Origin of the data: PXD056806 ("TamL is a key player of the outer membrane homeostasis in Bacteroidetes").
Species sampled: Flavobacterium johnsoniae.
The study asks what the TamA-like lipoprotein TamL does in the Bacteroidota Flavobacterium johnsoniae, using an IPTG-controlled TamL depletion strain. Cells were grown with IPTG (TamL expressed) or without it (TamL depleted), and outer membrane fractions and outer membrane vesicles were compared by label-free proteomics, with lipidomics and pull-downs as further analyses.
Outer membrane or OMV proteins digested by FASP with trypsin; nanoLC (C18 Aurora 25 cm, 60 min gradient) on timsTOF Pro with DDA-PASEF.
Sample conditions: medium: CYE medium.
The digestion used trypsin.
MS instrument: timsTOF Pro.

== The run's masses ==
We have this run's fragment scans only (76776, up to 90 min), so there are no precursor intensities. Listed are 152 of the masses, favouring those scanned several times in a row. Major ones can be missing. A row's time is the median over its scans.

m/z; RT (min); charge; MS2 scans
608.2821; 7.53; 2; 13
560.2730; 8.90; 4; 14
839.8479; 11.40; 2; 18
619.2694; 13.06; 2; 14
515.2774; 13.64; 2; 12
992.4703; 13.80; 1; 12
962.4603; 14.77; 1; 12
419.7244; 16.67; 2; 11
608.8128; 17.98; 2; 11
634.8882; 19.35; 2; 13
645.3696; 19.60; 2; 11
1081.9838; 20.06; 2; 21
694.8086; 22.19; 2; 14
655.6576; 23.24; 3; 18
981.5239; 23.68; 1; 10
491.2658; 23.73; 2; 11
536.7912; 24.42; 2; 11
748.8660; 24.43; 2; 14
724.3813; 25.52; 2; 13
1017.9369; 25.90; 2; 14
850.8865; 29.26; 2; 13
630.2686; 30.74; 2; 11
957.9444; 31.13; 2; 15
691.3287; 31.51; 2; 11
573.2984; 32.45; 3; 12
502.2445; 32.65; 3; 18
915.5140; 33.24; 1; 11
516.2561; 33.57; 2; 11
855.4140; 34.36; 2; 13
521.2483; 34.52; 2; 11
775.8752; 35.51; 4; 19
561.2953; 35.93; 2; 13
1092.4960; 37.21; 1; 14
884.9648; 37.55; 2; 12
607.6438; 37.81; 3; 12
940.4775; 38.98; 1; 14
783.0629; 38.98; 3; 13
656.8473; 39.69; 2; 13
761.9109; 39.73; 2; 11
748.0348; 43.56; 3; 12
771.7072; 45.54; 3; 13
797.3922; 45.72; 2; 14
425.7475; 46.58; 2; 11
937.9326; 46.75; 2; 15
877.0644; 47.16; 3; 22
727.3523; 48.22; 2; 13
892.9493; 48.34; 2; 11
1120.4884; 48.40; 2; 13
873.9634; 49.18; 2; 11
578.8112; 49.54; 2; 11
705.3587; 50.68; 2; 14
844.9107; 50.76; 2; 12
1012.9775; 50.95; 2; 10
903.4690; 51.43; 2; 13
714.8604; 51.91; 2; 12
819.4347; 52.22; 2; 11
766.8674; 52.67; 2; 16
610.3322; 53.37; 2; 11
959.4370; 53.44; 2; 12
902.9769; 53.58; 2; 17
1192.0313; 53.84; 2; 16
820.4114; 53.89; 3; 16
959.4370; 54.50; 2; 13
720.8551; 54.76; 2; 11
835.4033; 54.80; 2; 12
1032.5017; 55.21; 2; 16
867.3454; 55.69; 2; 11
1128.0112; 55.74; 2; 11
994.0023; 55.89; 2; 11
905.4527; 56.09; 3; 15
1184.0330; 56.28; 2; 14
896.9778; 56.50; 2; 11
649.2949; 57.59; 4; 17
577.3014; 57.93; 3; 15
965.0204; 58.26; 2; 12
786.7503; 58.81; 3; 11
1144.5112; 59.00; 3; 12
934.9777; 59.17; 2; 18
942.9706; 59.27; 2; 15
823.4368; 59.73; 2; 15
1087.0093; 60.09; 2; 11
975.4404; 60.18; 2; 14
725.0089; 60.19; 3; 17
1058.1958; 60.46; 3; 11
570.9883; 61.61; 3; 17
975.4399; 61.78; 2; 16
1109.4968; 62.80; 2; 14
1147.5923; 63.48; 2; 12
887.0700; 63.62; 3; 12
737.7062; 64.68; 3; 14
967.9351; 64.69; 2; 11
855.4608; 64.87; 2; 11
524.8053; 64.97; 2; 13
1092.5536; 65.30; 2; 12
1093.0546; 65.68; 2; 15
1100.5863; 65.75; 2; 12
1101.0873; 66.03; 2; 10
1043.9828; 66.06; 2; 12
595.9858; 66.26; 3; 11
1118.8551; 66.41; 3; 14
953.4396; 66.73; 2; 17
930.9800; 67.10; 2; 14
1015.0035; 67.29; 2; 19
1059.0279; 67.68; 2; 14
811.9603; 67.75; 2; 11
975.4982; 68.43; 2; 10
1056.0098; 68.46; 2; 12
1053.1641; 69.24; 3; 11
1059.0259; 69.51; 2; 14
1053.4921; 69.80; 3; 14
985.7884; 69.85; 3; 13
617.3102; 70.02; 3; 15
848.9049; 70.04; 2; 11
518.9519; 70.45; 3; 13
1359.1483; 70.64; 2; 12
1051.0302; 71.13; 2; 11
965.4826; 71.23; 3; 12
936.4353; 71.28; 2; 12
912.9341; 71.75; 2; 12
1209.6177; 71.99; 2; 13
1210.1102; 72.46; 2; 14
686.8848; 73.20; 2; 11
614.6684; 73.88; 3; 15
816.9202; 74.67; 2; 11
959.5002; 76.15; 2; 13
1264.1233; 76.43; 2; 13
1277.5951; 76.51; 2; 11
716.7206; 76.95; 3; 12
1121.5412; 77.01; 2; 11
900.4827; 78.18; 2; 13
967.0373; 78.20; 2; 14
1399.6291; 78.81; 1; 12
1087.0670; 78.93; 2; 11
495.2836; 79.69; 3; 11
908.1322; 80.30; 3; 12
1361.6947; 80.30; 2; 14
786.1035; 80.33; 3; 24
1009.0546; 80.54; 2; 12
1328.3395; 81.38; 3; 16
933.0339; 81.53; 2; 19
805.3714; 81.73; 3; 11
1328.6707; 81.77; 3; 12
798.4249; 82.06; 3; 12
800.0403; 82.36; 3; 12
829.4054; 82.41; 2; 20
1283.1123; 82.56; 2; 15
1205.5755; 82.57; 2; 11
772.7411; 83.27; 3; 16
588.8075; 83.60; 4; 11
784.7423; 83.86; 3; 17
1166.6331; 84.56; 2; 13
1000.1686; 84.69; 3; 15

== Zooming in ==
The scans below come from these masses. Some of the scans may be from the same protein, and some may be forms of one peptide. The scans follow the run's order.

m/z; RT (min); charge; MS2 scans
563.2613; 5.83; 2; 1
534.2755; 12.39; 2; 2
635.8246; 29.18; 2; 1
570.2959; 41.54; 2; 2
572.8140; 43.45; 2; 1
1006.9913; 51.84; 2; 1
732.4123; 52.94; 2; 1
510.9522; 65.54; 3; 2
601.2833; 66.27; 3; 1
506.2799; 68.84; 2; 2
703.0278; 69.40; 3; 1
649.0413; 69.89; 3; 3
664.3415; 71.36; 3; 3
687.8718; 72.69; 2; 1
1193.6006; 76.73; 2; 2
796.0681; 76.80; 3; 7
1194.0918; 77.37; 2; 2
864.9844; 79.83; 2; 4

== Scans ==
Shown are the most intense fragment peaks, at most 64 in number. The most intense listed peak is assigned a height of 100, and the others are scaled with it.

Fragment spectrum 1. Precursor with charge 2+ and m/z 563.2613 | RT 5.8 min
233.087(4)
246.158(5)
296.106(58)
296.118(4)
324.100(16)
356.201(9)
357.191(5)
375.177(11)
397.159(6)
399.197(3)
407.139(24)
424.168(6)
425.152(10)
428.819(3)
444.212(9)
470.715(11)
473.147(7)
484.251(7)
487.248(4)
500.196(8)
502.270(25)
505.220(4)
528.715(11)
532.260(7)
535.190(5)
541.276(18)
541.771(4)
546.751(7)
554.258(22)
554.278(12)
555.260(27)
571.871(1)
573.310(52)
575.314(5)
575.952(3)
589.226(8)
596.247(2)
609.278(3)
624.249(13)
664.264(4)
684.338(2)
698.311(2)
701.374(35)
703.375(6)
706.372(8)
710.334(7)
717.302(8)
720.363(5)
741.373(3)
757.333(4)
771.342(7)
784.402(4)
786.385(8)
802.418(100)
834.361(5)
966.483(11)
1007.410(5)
Assignments:
m/z 246.158: y2
m/z 296.106: a2
m/z 324.100: b2
m/z 357.191: y3-NH3
m/z 397.159: a3
m/z 399.197: int. AQQA
m/z 407.139: b3-H2O
m/z 425.152: b3
m/z 502.270: y4
m/z 535.190: b4-H2O
m/z 554.258: parent-H2O++
m/z 573.310: y5
m/z 624.249: b5
m/z 684.338: y6-NH3
m/z 701.374: y6
m/z 784.402: y7-H2O
m/z 802.418: y7
Putative peptide: C(cam)YTQAQQAR, probability 99%
Source protein: von Willebrand factor type A domain-containing protein (SAMN05444388_10793, A0A1M5QP23)

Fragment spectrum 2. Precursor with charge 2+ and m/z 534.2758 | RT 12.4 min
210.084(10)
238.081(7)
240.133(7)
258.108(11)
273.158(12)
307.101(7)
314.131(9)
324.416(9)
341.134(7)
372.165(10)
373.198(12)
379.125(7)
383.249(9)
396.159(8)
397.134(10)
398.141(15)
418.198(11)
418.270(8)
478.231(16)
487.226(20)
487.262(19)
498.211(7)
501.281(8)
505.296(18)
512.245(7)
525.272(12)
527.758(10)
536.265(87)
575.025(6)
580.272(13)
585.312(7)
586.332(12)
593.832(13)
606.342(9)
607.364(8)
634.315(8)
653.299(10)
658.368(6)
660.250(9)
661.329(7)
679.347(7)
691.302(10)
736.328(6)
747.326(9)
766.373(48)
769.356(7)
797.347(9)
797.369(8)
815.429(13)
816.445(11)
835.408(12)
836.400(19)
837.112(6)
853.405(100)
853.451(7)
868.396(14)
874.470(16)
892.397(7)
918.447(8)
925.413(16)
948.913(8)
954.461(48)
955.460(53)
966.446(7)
Assignments:
m/z 418.198: y8-H2O++
m/z 505.296: y5
m/z 606.342: y6
m/z 766.373: y7
m/z 853.405: y8
m/z 954.461: y9
m/z 955.460: y9 M+1
Putative peptide: ITSC(cam)TSGTLK, probability 99%
Source protein: tRNA-2-methylthio-N(6)-dimethylallyladenosine synthase (miaB, A5FIU2)

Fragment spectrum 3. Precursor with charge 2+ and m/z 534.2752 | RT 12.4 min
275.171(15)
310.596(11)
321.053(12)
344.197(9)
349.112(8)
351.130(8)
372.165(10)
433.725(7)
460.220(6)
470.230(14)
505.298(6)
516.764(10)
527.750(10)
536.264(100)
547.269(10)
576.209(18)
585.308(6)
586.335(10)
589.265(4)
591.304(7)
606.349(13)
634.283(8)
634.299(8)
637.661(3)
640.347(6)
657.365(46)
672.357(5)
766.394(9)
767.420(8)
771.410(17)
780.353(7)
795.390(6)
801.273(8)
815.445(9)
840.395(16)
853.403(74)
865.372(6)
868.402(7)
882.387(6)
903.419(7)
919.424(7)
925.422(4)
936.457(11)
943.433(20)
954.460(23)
The same precursor as scan 2 and at about the same time. Shared peaks include that scan's y5, y6, y8 and y9.
Assignments:
m/z 505.298: y5
m/z 606.349: y6
m/z 853.403: y8
m/z 903.419: b9-H2O
m/z 936.457: y9-H2O
m/z 954.460: y9
Putative peptide: ITSC(cam)TSGTLK, probability 90%
Source protein: tRNA-2-methylthio-N(6)-dimethylallyladenosine synthase (miaB, A5FIU2)

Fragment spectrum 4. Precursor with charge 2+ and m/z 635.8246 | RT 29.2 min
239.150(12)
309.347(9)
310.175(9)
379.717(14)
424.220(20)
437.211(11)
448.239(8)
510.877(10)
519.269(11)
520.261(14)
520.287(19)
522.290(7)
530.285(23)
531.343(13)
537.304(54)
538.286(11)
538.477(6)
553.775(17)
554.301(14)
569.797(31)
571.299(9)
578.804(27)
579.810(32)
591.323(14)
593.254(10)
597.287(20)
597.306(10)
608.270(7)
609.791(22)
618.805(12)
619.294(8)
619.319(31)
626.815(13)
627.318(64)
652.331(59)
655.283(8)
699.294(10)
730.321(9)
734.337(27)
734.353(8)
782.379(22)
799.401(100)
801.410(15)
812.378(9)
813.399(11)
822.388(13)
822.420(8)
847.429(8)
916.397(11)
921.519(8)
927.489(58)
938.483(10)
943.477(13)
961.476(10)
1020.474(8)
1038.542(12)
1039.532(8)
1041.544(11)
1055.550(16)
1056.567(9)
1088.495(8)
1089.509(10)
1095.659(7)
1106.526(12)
Assignments:
m/z 310.175: y2
m/z 424.220: y3
m/z 519.269: y8-H2O++
m/z 537.304: y4
m/z 553.775: b9-H2O++
m/z 569.797: y9-H2O++
m/z 578.804: y9++
m/z 591.323: a5
m/z 619.319: b5
m/z 626.815: parent-H2O++
m/z 627.318: parent-NH3++
m/z 652.331: y5
m/z 734.353: b6
m/z 782.379: y6-NH3
m/z 799.401: y6
m/z 847.429: b7
m/z 927.489: y7
m/z 943.477: b8-H2O
m/z 961.476: b8
m/z 1038.542: y8-NH3
m/z 1055.550: y8
m/z 1106.526: b9-H2O
Putative peptide: NTQKFDLNYK, probability 99%
Source protein: 5'-Nucleotidase domain protein (Fjoh_3472, A5FE84)

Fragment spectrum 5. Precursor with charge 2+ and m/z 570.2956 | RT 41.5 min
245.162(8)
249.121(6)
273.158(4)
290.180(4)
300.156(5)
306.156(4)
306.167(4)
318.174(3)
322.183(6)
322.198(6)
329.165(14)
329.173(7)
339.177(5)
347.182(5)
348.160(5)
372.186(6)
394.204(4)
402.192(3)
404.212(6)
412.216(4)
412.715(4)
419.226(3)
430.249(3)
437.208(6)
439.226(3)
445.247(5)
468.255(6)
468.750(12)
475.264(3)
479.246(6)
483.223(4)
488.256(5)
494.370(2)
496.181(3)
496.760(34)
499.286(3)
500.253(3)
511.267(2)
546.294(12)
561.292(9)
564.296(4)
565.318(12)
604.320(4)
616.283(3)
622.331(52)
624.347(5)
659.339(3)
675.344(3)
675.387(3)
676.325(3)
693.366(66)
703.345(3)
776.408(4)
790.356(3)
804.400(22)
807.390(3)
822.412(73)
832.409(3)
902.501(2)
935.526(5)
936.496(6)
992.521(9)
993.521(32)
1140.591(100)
Assignments:
m/z 300.156: int. GIE
m/z 347.182: y5++
m/z 468.255: y7++
m/z 488.256: y8-NH3++
m/z 496.760: y8++
m/z 561.292: parent-H2O++
m/z 675.344: y5-H2O
m/z 693.366: y5
m/z 804.400: y6-H2O
m/z 822.412: y6
m/z 992.521: y8
Putative peptide: FGIENFREK, probability 90%
Source protein: Glycosyl transferase family 1 domain-containing protein (BKM63_02955, A0A1J7CU65)

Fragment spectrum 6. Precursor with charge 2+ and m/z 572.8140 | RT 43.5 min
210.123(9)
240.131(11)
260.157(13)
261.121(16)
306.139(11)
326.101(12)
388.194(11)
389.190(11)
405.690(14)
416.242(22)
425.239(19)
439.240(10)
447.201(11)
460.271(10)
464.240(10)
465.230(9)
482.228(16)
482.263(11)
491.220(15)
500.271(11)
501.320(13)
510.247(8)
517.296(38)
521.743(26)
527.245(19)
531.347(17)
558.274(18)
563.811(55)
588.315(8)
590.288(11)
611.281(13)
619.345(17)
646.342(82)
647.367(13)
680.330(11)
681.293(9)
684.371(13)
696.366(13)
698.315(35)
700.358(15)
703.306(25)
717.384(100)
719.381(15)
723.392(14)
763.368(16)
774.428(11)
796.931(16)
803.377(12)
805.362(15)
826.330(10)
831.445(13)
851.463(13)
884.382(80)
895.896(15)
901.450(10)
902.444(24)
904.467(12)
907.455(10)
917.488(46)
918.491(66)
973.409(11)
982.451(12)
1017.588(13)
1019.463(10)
Assignments:
m/z 210.123: b2-H2O
m/z 482.263: b5-NH3
m/z 500.271: y4-NH3
m/z 517.296: y4
m/z 563.811: parent-H2O++
m/z 646.342: y5
m/z 700.358: y6-NH3
m/z 717.384: y6
m/z 723.392: b7-H2O
m/z 851.463: b8-H2O
m/z 917.488: y8
Putative peptide: QVSLAELQEK, probability 90%
Source protein: D-3-phosphoglycerate dehydrogenase (SAMN05444388_10830, A0A1M5R7Q5)

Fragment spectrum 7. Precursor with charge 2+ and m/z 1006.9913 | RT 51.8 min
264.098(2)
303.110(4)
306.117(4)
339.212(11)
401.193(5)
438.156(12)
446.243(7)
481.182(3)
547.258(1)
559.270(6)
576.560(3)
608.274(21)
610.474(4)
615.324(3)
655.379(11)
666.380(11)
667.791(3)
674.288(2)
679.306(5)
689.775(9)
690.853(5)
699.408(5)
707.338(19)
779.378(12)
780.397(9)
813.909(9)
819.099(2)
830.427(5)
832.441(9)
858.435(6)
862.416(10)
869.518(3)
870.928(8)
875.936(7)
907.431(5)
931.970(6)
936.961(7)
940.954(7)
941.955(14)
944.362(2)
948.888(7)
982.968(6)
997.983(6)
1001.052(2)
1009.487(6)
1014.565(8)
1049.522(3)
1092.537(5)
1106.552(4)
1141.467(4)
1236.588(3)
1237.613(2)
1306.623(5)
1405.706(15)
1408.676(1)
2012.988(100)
Assignments:
m/z 264.098: y2
m/z 608.274: y6
m/z 707.338: y7
m/z 907.431: y9
m/z 931.970: b19-H2O++
m/z 940.954: b19++
m/z 997.983: parent-H2O++
m/z 1049.522: b10
m/z 1092.537: y11
m/z 1106.552: b11
m/z 1306.623: b13
m/z 1405.706: b14
Putative peptide: ITSC(cam)TSGTLKGEAVGLSSMN, probability 90%
Source protein: tRNA-2-methylthio-N(6)-dimethylallyladenosine synthase (miaB, A5FIU2)

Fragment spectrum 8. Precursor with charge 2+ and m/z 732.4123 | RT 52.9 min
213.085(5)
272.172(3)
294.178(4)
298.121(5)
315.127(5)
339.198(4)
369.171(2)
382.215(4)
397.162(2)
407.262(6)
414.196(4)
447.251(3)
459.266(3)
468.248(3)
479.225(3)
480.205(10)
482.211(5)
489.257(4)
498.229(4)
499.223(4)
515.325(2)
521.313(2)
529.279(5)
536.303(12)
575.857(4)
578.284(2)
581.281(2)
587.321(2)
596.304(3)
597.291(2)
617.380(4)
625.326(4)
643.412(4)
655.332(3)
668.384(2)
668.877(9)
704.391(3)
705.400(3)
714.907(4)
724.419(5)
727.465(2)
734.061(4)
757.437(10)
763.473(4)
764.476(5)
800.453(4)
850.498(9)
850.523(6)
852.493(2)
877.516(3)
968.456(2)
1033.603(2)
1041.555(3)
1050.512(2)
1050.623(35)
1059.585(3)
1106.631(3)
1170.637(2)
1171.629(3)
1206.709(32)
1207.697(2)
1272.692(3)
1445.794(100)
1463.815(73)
Assignments:
m/z 294.178: y2
m/z 315.127: b3
m/z 407.262: y3
m/z 414.196: b4
m/z 498.229: b5-NH3
m/z 529.279: b10++
m/z 536.303: y4
m/z 596.304: b6-H2O
m/z 597.291: b6-NH3
m/z 668.384: y12++
m/z 763.473: y6
m/z 850.498: y7
m/z 1033.603: y9-NH3
m/z 1050.623: y9
m/z 1170.637: b11
m/z 1206.709: y11
Putative peptide: QEGVTVSKVELFK, probability 99%
Source protein: Hypothetical lipoprotein (Fjoh_0405, A5FMX3)

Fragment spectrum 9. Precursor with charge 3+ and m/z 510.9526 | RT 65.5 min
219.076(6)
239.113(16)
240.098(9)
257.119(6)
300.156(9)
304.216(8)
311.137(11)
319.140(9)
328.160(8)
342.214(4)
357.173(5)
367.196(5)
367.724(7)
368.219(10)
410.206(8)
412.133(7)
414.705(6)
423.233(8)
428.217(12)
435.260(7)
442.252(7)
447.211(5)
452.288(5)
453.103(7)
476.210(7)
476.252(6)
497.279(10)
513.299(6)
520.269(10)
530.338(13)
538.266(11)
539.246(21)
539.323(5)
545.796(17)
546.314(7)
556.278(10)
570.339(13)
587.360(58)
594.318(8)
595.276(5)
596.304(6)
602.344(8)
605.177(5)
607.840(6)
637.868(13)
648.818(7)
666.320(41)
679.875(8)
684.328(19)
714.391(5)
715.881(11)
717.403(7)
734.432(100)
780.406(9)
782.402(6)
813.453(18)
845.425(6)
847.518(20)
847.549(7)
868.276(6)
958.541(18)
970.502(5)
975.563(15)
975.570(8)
Assignments:
m/z 239.113: b2-H2O
m/z 240.098: b2-NH3
m/z 300.156: int. ALD
m/z 311.137: b3-NH3
m/z 319.140: int. FGN
m/z 328.160: b3
m/z 357.173: int. LDQ
m/z 367.724: y6++
m/z 423.233: b4-H2O
m/z 530.338: y4
m/z 538.266: b5-H2O
m/z 539.246: b5-NH3
m/z 545.796: y9++
m/z 556.278: b5
m/z 570.339: y5-NH3
m/z 587.360: y5
m/z 602.344: y10++
m/z 637.868: y11++
m/z 666.320: b6-H2O
m/z 684.328: b6
m/z 717.403: y6-NH3
m/z 734.432: y6
m/z 847.518: y7
m/z 958.541: y8-NH3
m/z 975.570: y8
Putative peptide: QQALDQIFGNLKR, probability 99%
Source protein: von Willebrand factor type A domain-containing protein (SAMN05444388_10793, A0A1M5QP23)

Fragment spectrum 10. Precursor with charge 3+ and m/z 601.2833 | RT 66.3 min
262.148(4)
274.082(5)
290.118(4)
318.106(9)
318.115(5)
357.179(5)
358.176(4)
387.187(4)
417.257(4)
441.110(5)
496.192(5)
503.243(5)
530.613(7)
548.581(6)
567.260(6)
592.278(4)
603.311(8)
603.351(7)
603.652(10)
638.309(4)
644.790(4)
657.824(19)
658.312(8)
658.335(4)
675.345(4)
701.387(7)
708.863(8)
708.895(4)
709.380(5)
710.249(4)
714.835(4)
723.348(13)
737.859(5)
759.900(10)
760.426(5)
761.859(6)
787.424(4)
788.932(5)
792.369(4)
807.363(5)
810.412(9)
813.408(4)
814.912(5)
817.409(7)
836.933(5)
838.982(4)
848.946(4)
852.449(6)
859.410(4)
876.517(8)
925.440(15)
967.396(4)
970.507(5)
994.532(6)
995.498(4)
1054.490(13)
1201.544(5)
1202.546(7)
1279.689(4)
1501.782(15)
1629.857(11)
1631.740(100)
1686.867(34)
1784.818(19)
Assignments:
m/z 318.115: int. GEM
m/z 357.179: b4
m/z 417.257: y3
m/z 592.278: y9-H2O++
m/z 657.824: y10++
m/z 714.835: y11-NH3++
m/z 723.348: y11++
m/z 807.363: y13-H2O++
m/z 810.412: y6
m/z 859.410: b8-H2O
m/z 925.440: y7
m/z 1054.490: y8
m/z 1201.544: y9
m/z 1202.546: y9 M+1
m/z 1631.740: y13
Putative peptide: GLGEMIFEDYETNRK, probability 99%
Source protein: von Willebrand factor type A domain-containing protein (SAMN05444388_10793, A0A1M5QP23)

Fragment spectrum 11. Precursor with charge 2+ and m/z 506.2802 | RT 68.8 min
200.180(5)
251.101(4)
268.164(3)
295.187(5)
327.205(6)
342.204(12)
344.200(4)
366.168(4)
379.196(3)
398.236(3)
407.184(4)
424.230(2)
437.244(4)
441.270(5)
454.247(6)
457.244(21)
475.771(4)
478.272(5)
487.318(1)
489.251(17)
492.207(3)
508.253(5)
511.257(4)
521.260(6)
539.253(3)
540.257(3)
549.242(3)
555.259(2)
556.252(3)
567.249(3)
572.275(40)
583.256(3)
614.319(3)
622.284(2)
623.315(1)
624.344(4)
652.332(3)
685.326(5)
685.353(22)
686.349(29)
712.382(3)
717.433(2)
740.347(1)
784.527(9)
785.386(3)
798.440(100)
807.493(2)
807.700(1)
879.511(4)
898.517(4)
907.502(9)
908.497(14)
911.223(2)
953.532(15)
Assignments:
m/z 327.205: b3
m/z 342.204: int. LID
m/z 441.270: int. VLID
m/z 457.244: y3
m/z 539.253: int. IDYF
m/z 572.275: y4
m/z 685.353: y5
m/z 798.440: y6
m/z 879.511: y7-H2O
Putative peptide: NVLIDYFK, probability 98%
Source protein: 5'-Nucleotidase domain protein (Fjoh_3472, A5FE84)

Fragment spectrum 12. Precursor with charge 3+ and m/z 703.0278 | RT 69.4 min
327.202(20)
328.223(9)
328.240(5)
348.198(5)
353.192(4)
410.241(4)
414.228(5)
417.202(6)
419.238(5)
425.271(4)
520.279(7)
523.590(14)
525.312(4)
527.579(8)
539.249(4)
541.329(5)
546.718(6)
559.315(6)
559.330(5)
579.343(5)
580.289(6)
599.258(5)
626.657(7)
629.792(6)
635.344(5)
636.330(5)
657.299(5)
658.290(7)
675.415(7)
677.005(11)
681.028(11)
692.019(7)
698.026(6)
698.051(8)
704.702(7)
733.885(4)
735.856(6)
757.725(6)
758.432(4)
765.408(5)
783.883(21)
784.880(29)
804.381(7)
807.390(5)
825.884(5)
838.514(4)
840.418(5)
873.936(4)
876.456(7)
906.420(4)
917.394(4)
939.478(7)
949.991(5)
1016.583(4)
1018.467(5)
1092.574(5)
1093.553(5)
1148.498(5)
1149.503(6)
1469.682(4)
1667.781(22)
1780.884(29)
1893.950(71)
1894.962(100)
Assignments:
m/z 327.202: b3
m/z 328.223: int. LLT
m/z 348.198: int. PHI
m/z 419.238: int. PHIA
m/z 425.271: int. LLTP
m/z 541.329: b5
m/z 657.299: y5
m/z 658.290: y11-NH3++
m/z 758.432: b7-NH3
m/z 783.883: y13++
m/z 825.884: y14-NH3++
m/z 1016.583: b10
m/z 1148.498: y9
m/z 1149.503: y9 M+1
m/z 1469.682: y12
m/z 1667.781: y14
m/z 1780.884: y15
m/z 1893.950: y16
m/z 1894.962: y16 M+1
Putative peptide: NVLLTPHIAGWTFESHER, probability 90%
Source protein: D-3-phosphoglycerate dehydrogenase (SAMN05444388_10830, A0A1M5R7Q5)

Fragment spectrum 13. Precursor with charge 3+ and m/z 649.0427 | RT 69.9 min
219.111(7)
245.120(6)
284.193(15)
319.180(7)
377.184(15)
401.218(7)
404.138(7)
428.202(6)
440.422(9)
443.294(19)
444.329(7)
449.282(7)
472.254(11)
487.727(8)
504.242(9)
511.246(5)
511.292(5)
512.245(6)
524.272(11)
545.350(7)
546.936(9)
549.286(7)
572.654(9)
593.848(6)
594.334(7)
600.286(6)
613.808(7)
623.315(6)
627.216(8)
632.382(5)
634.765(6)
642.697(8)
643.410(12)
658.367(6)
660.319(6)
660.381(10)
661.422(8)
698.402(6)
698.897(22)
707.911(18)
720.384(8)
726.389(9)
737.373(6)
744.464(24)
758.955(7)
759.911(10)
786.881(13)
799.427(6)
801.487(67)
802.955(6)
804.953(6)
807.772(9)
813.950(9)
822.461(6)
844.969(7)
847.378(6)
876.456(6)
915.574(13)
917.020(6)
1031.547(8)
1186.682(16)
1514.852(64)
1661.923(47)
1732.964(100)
Assignments:
m/z 219.111: int. AF
m/z 284.193: b3
m/z 377.184: int. FTQ
m/z 443.294: y4
m/z 449.282: y9-NH3++
m/z 593.848: y12++
m/z 632.382: a6
m/z 643.410: y6
m/z 660.381: b6
m/z 698.402: y14-H2O++
m/z 698.897: y14-NH3++
m/z 744.464: y7
m/z 801.487: y8
m/z 822.461: y16-H2O++
m/z 1031.547: b10
m/z 1186.682: y12
m/z 1514.852: y15
m/z 1661.923: y16
m/z 1732.964: y17
Putative peptide: LVAFTQVSNALGTVTPAKK, probability 99%
Source protein: cysteine desulfurase (Fjoh_4655, A5FAW9)

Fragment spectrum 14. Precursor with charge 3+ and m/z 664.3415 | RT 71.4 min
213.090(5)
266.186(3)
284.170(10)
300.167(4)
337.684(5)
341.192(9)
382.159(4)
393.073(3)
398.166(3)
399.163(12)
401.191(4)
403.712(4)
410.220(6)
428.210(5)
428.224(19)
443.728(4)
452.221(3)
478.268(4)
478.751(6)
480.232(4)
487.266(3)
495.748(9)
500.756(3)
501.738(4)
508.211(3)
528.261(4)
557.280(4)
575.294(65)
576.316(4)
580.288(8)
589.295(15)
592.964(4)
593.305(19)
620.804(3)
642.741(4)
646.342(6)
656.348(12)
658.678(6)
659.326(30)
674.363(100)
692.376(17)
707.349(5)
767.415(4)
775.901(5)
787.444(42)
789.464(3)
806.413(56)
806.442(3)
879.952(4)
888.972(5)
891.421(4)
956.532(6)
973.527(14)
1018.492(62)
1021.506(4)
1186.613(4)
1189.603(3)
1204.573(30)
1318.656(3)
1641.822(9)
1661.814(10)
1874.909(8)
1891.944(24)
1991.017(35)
Assignments:
m/z 284.170: y2
m/z 337.684: y6++
m/z 341.192: y3
m/z 399.163: int. PDW
m/z 403.712: b7++
m/z 410.220: y4-H2O
m/z 428.224: y4
m/z 443.728: b8-NH3++
m/z 478.268: y8-H2O++
m/z 478.751: y8-NH3++
m/z 487.266: y8++
m/z 557.280: y5-H2O
m/z 575.294: y5
m/z 593.305: y10++
m/z 656.348: y6-H2O
m/z 659.326: b11++
m/z 674.363: y6
m/z 692.376: b6
m/z 787.444: y7
m/z 806.413: b7
m/z 879.952: y15-H2O++
m/z 888.972: y15++
m/z 973.527: y8
m/z 1018.492: b9
m/z 1204.573: b10
m/z 1874.909: y16-NH3
m/z 1891.944: y16
m/z 1991.017: parent
Putative peptide: VDVQHLNPDWLVFSGHK, probability 99%
Source protein: cysteine desulfurase (Fjoh_4655, A5FAW9)

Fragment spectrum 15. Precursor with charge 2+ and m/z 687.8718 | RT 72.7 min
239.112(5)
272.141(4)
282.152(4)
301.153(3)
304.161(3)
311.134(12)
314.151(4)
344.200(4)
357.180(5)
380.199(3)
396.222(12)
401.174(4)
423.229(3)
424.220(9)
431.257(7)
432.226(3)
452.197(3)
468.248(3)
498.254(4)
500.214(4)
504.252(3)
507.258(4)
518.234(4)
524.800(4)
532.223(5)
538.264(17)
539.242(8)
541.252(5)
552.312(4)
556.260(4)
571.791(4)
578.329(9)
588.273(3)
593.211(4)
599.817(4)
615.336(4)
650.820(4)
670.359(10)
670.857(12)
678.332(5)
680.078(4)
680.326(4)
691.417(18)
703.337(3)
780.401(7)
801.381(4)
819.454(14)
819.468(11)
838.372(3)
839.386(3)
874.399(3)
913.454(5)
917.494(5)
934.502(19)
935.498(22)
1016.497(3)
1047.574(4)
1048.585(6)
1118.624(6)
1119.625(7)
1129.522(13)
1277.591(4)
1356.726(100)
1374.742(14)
Compared with scan 9, this peptide measures about 156.11 Da lighter. Shifted by that mass: scan 9's y5 to 431.257 (y4 here), y6 to 578.329 (y5 here), y7 to 691.417 (y6 here), y8 to 819.468 (y7 here).
Assignments:
m/z 239.112: b2-H2O
m/z 311.134: b3-NH3
m/z 423.229: b4-H2O
m/z 424.220: b4-NH3
m/z 431.257: y4
m/z 432.226: int. IFGN
m/z 538.264: b5-H2O
m/z 539.242: b5-NH3
m/z 578.329: y5
m/z 615.336: y11-NH3++
m/z 691.417: y6
m/z 780.401: b7-NH3
m/z 819.468: y7
m/z 934.502: y8
m/z 935.498: y8 M+1
m/z 1047.574: y9
m/z 1118.624: y10
m/z 1119.625: y10 M+1
m/z 1374.742: parent
Putative peptide: QQALDQIFGNLK, probability 99%
Source protein: von Willebrand factor type A domain-containing protein (SAMN05444388_10793, A0A1M5QP23)

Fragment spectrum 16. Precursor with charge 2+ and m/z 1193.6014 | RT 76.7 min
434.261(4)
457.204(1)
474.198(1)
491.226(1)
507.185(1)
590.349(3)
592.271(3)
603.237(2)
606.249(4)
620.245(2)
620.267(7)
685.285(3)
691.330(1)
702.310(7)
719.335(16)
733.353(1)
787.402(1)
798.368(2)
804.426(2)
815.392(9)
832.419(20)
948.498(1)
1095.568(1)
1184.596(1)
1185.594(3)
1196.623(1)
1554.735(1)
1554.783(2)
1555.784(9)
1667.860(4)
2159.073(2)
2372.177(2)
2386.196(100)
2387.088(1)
Assignments:
m/z 434.261: y4
m/z 457.204: b4
m/z 491.226: int. NNYV
m/z 507.185: int. DNNY
m/z 590.349: y6
m/z 592.271: a5
m/z 603.237: b5-NH3
m/z 620.267: b5
m/z 702.310: b6-NH3
m/z 719.335: b6
m/z 804.426: a7
m/z 815.392: b7-NH3
m/z 832.419: b7
m/z 948.498: y9
m/z 1095.568: y10
m/z 1184.596: parent-H2O++
m/z 1196.623: y11
m/z 1554.783: y14
m/z 1667.860: y15
m/z 2386.196: parent
Putative peptide: LDNNYVLPFNTFTQEGVTVSK, probability 90%
Source protein: Hypothetical lipoprotein (Fjoh_0405, A5FMX3)

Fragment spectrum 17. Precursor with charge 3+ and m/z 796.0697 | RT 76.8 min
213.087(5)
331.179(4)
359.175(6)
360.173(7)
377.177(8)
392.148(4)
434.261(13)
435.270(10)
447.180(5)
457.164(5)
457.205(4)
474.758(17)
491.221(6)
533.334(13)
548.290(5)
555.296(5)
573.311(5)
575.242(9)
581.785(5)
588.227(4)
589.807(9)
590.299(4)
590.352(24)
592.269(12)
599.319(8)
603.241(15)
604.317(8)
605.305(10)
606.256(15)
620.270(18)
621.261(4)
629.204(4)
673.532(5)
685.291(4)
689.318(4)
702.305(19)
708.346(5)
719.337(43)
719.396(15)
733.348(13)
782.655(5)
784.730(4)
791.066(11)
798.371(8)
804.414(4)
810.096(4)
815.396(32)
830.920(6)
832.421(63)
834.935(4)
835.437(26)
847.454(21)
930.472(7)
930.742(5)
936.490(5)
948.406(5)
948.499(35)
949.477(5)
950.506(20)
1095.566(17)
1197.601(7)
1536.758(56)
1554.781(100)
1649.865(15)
The same neutral mass as scan 16, in a different charge state and at about the same time. Recurring here: that scan's b5, b6, b7, y4, y6, y9, y10 and y14.
Assignments:
m/z 359.175: int. PFN
m/z 434.261: y4
m/z 457.205: b4
m/z 474.758: y9++
m/z 533.334: y5
m/z 548.290: y10++
m/z 589.807: y11-H2O++
m/z 590.299: y11-NH3++
m/z 590.352: y6
m/z 603.241: b5-NH3
m/z 620.270: b5
m/z 702.305: b6-NH3
m/z 719.337: b6
m/z 719.396: y7
m/z 815.396: b7-NH3
m/z 832.421: b7
m/z 847.454: y8
m/z 948.499: y9
m/z 1095.566: y10
m/z 1536.758: y14-H2O
m/z 1554.781: y14
m/z 1649.865: y15-H2O
Putative peptide: LDNNYVLPFNTFTQEGVTVSK, probability 99%
Source protein: Hypothetical lipoprotein (Fjoh_0405, A5FMX3)

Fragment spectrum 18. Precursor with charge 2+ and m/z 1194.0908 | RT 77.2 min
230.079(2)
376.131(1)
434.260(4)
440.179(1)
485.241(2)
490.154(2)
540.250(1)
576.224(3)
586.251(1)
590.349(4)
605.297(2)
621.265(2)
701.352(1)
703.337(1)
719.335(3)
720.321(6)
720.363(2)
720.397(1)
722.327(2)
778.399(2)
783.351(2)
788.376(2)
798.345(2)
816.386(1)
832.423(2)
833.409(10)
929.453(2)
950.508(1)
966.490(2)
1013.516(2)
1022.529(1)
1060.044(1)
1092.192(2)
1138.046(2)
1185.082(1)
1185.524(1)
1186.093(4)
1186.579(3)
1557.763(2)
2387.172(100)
Assignments:
m/z 434.260: y4
m/z 440.179: b4-H2O
m/z 590.349: y6
m/z 720.321: b6
m/z 720.363: y13-H2O++
m/z 816.386: b7-NH3
m/z 833.409: b7
m/z 1013.516: y18-H2O++
m/z 1022.529: y18++
m/z 1185.082: parent-H2O++
m/z 2387.172: parent
Putative peptide: LDN(deam)NYVLPFNTFTQEGVTVSK, probability 40% / LDNN(deam)YVLPFNTFTQEGVTVSK, probability 25%
Source protein: Hypothetical lipoprotein (Fjoh_0405, A5FMX3), if the peptide is right

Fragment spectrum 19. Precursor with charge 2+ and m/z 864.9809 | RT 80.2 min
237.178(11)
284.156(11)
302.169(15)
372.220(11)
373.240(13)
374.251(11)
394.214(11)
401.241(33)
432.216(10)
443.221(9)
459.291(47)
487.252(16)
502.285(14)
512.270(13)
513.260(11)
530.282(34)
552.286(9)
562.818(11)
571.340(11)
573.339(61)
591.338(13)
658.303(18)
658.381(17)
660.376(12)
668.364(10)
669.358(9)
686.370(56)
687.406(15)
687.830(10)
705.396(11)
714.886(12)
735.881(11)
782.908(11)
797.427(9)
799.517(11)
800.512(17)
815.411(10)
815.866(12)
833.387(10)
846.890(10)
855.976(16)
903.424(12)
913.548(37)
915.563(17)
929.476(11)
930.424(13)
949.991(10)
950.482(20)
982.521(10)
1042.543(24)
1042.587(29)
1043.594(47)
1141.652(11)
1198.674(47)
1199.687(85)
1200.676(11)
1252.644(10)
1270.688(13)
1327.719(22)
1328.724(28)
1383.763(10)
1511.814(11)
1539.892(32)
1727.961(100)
Assignments: -
Putative peptide: none found
Seems to contain ions of: TSLVEGVENILNLQAK [z=2] - b3 302.169, b4 401.241, y4 459.291, b5 530.282, y5 573.339, b7 686.370, b8 815.411, y8 913.548, b10 1042.543, y9 1042.587, y10 1141.652, y11 1198.674, y12 1327.719

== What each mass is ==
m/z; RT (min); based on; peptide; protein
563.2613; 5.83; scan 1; C(cam)YTQAQQAR; von Willebrand factor type A domain-containing protein (A0A1M5QP23)
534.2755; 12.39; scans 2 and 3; ITSC(cam)TSGTLK; miaB
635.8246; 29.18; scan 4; NTQKFDLNYK; 5'-Nucleotidase domain protein (A5FE84)
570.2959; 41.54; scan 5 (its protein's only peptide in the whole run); FGIENFREK; Glycosyl transferase family 1 domain-containing protein (A0A1J7CU65) (rests on one peptide)
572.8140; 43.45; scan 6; QVSLAELQEK; D-3-phosphoglycerate dehydrogenase (A0A1M5R7Q5)
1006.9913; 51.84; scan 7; ITSC(cam)TSGTLKGEAVGLSSMN; miaB
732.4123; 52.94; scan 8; QEGVTVSKVELFK; Hypothetical lipoprotein (A5FMX3)
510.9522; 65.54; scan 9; QQALDQIFGNLKR; von Willebrand factor type A domain-containing protein (A0A1M5QP23)
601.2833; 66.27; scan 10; GLGEMIFEDYETNRK; von Willebrand factor type A domain-containing protein (A0A1M5QP23)
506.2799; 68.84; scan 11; NVLIDYFK; 5'-Nucleotidase domain protein (A5FE84)
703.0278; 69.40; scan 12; NVLLTPHIAGWTFESHER; D-3-phosphoglycerate dehydrogenase (A0A1M5R7Q5)
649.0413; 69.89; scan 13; LVAFTQVSNALGTVTPAKK; cysteine desulfurase (A5FAW9)
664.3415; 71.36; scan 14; VDVQHLNPDWLVFSGHK; cysteine desulfurase (A5FAW9)
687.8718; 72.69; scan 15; QQALDQIFGNLK; von Willebrand factor type A domain-containing protein (A0A1M5QP23)
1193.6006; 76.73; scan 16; LDNNYVLPFNTFTQEGVTVSK; Hypothetical lipoprotein (A5FMX3)
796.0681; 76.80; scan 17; LDNNYVLPFNTFTQEGVTVSK; Hypothetical lipoprotein (A5FMX3)
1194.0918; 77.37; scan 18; LDN(deam)NYVLPFNTFTQEGVTVSK (only a guess); Hypothetical lipoprotein (A5FMX3), if the peptide is right
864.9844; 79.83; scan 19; not assigned; -

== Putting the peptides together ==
- Scans 1, 9, 10 and 15: 4 peptides of von Willebrand factor type A domain-containing protein (SAMN05444388_10793, A0A1M5QP23). These scans cover residues 100-112, 307-315 and 354-368 of its 372 residues.
- Scans 2, 3 and 7: 2 peptides of tRNA-2-methylthio-N(6)-dimethylallyladenosine synthase (miaB, A5FIU2). These scans cover residues 462-481 of its 481 residues.
- Scans 4 and 11: 2 peptides of 5'-Nucleotidase domain protein (Fjoh_3472, A5FE84). These scans cover residues 224-233 and 236-243 of its 259 residues.
- Scans 6 and 12: 2 peptides of D-3-phosphoglycerate dehydrogenase (SAMN05444388_10830, A0A1M5R7Q5). These scans cover residues 183-192 and 283-300 of its 314 residues.
- Scans 8, 16 and 17: 2 peptides of Hypothetical lipoprotein (Fjoh_0405, A5FMX3). These scans cover residues 46-71 of its 272 residues. Scan 18 may belong here too.
- Scans 13 and 14: 2 peptides of cysteine desulfurase (Fjoh_4655, A5FAW9). These scans cover residues 405-423 and 448-464 of its 644 residues.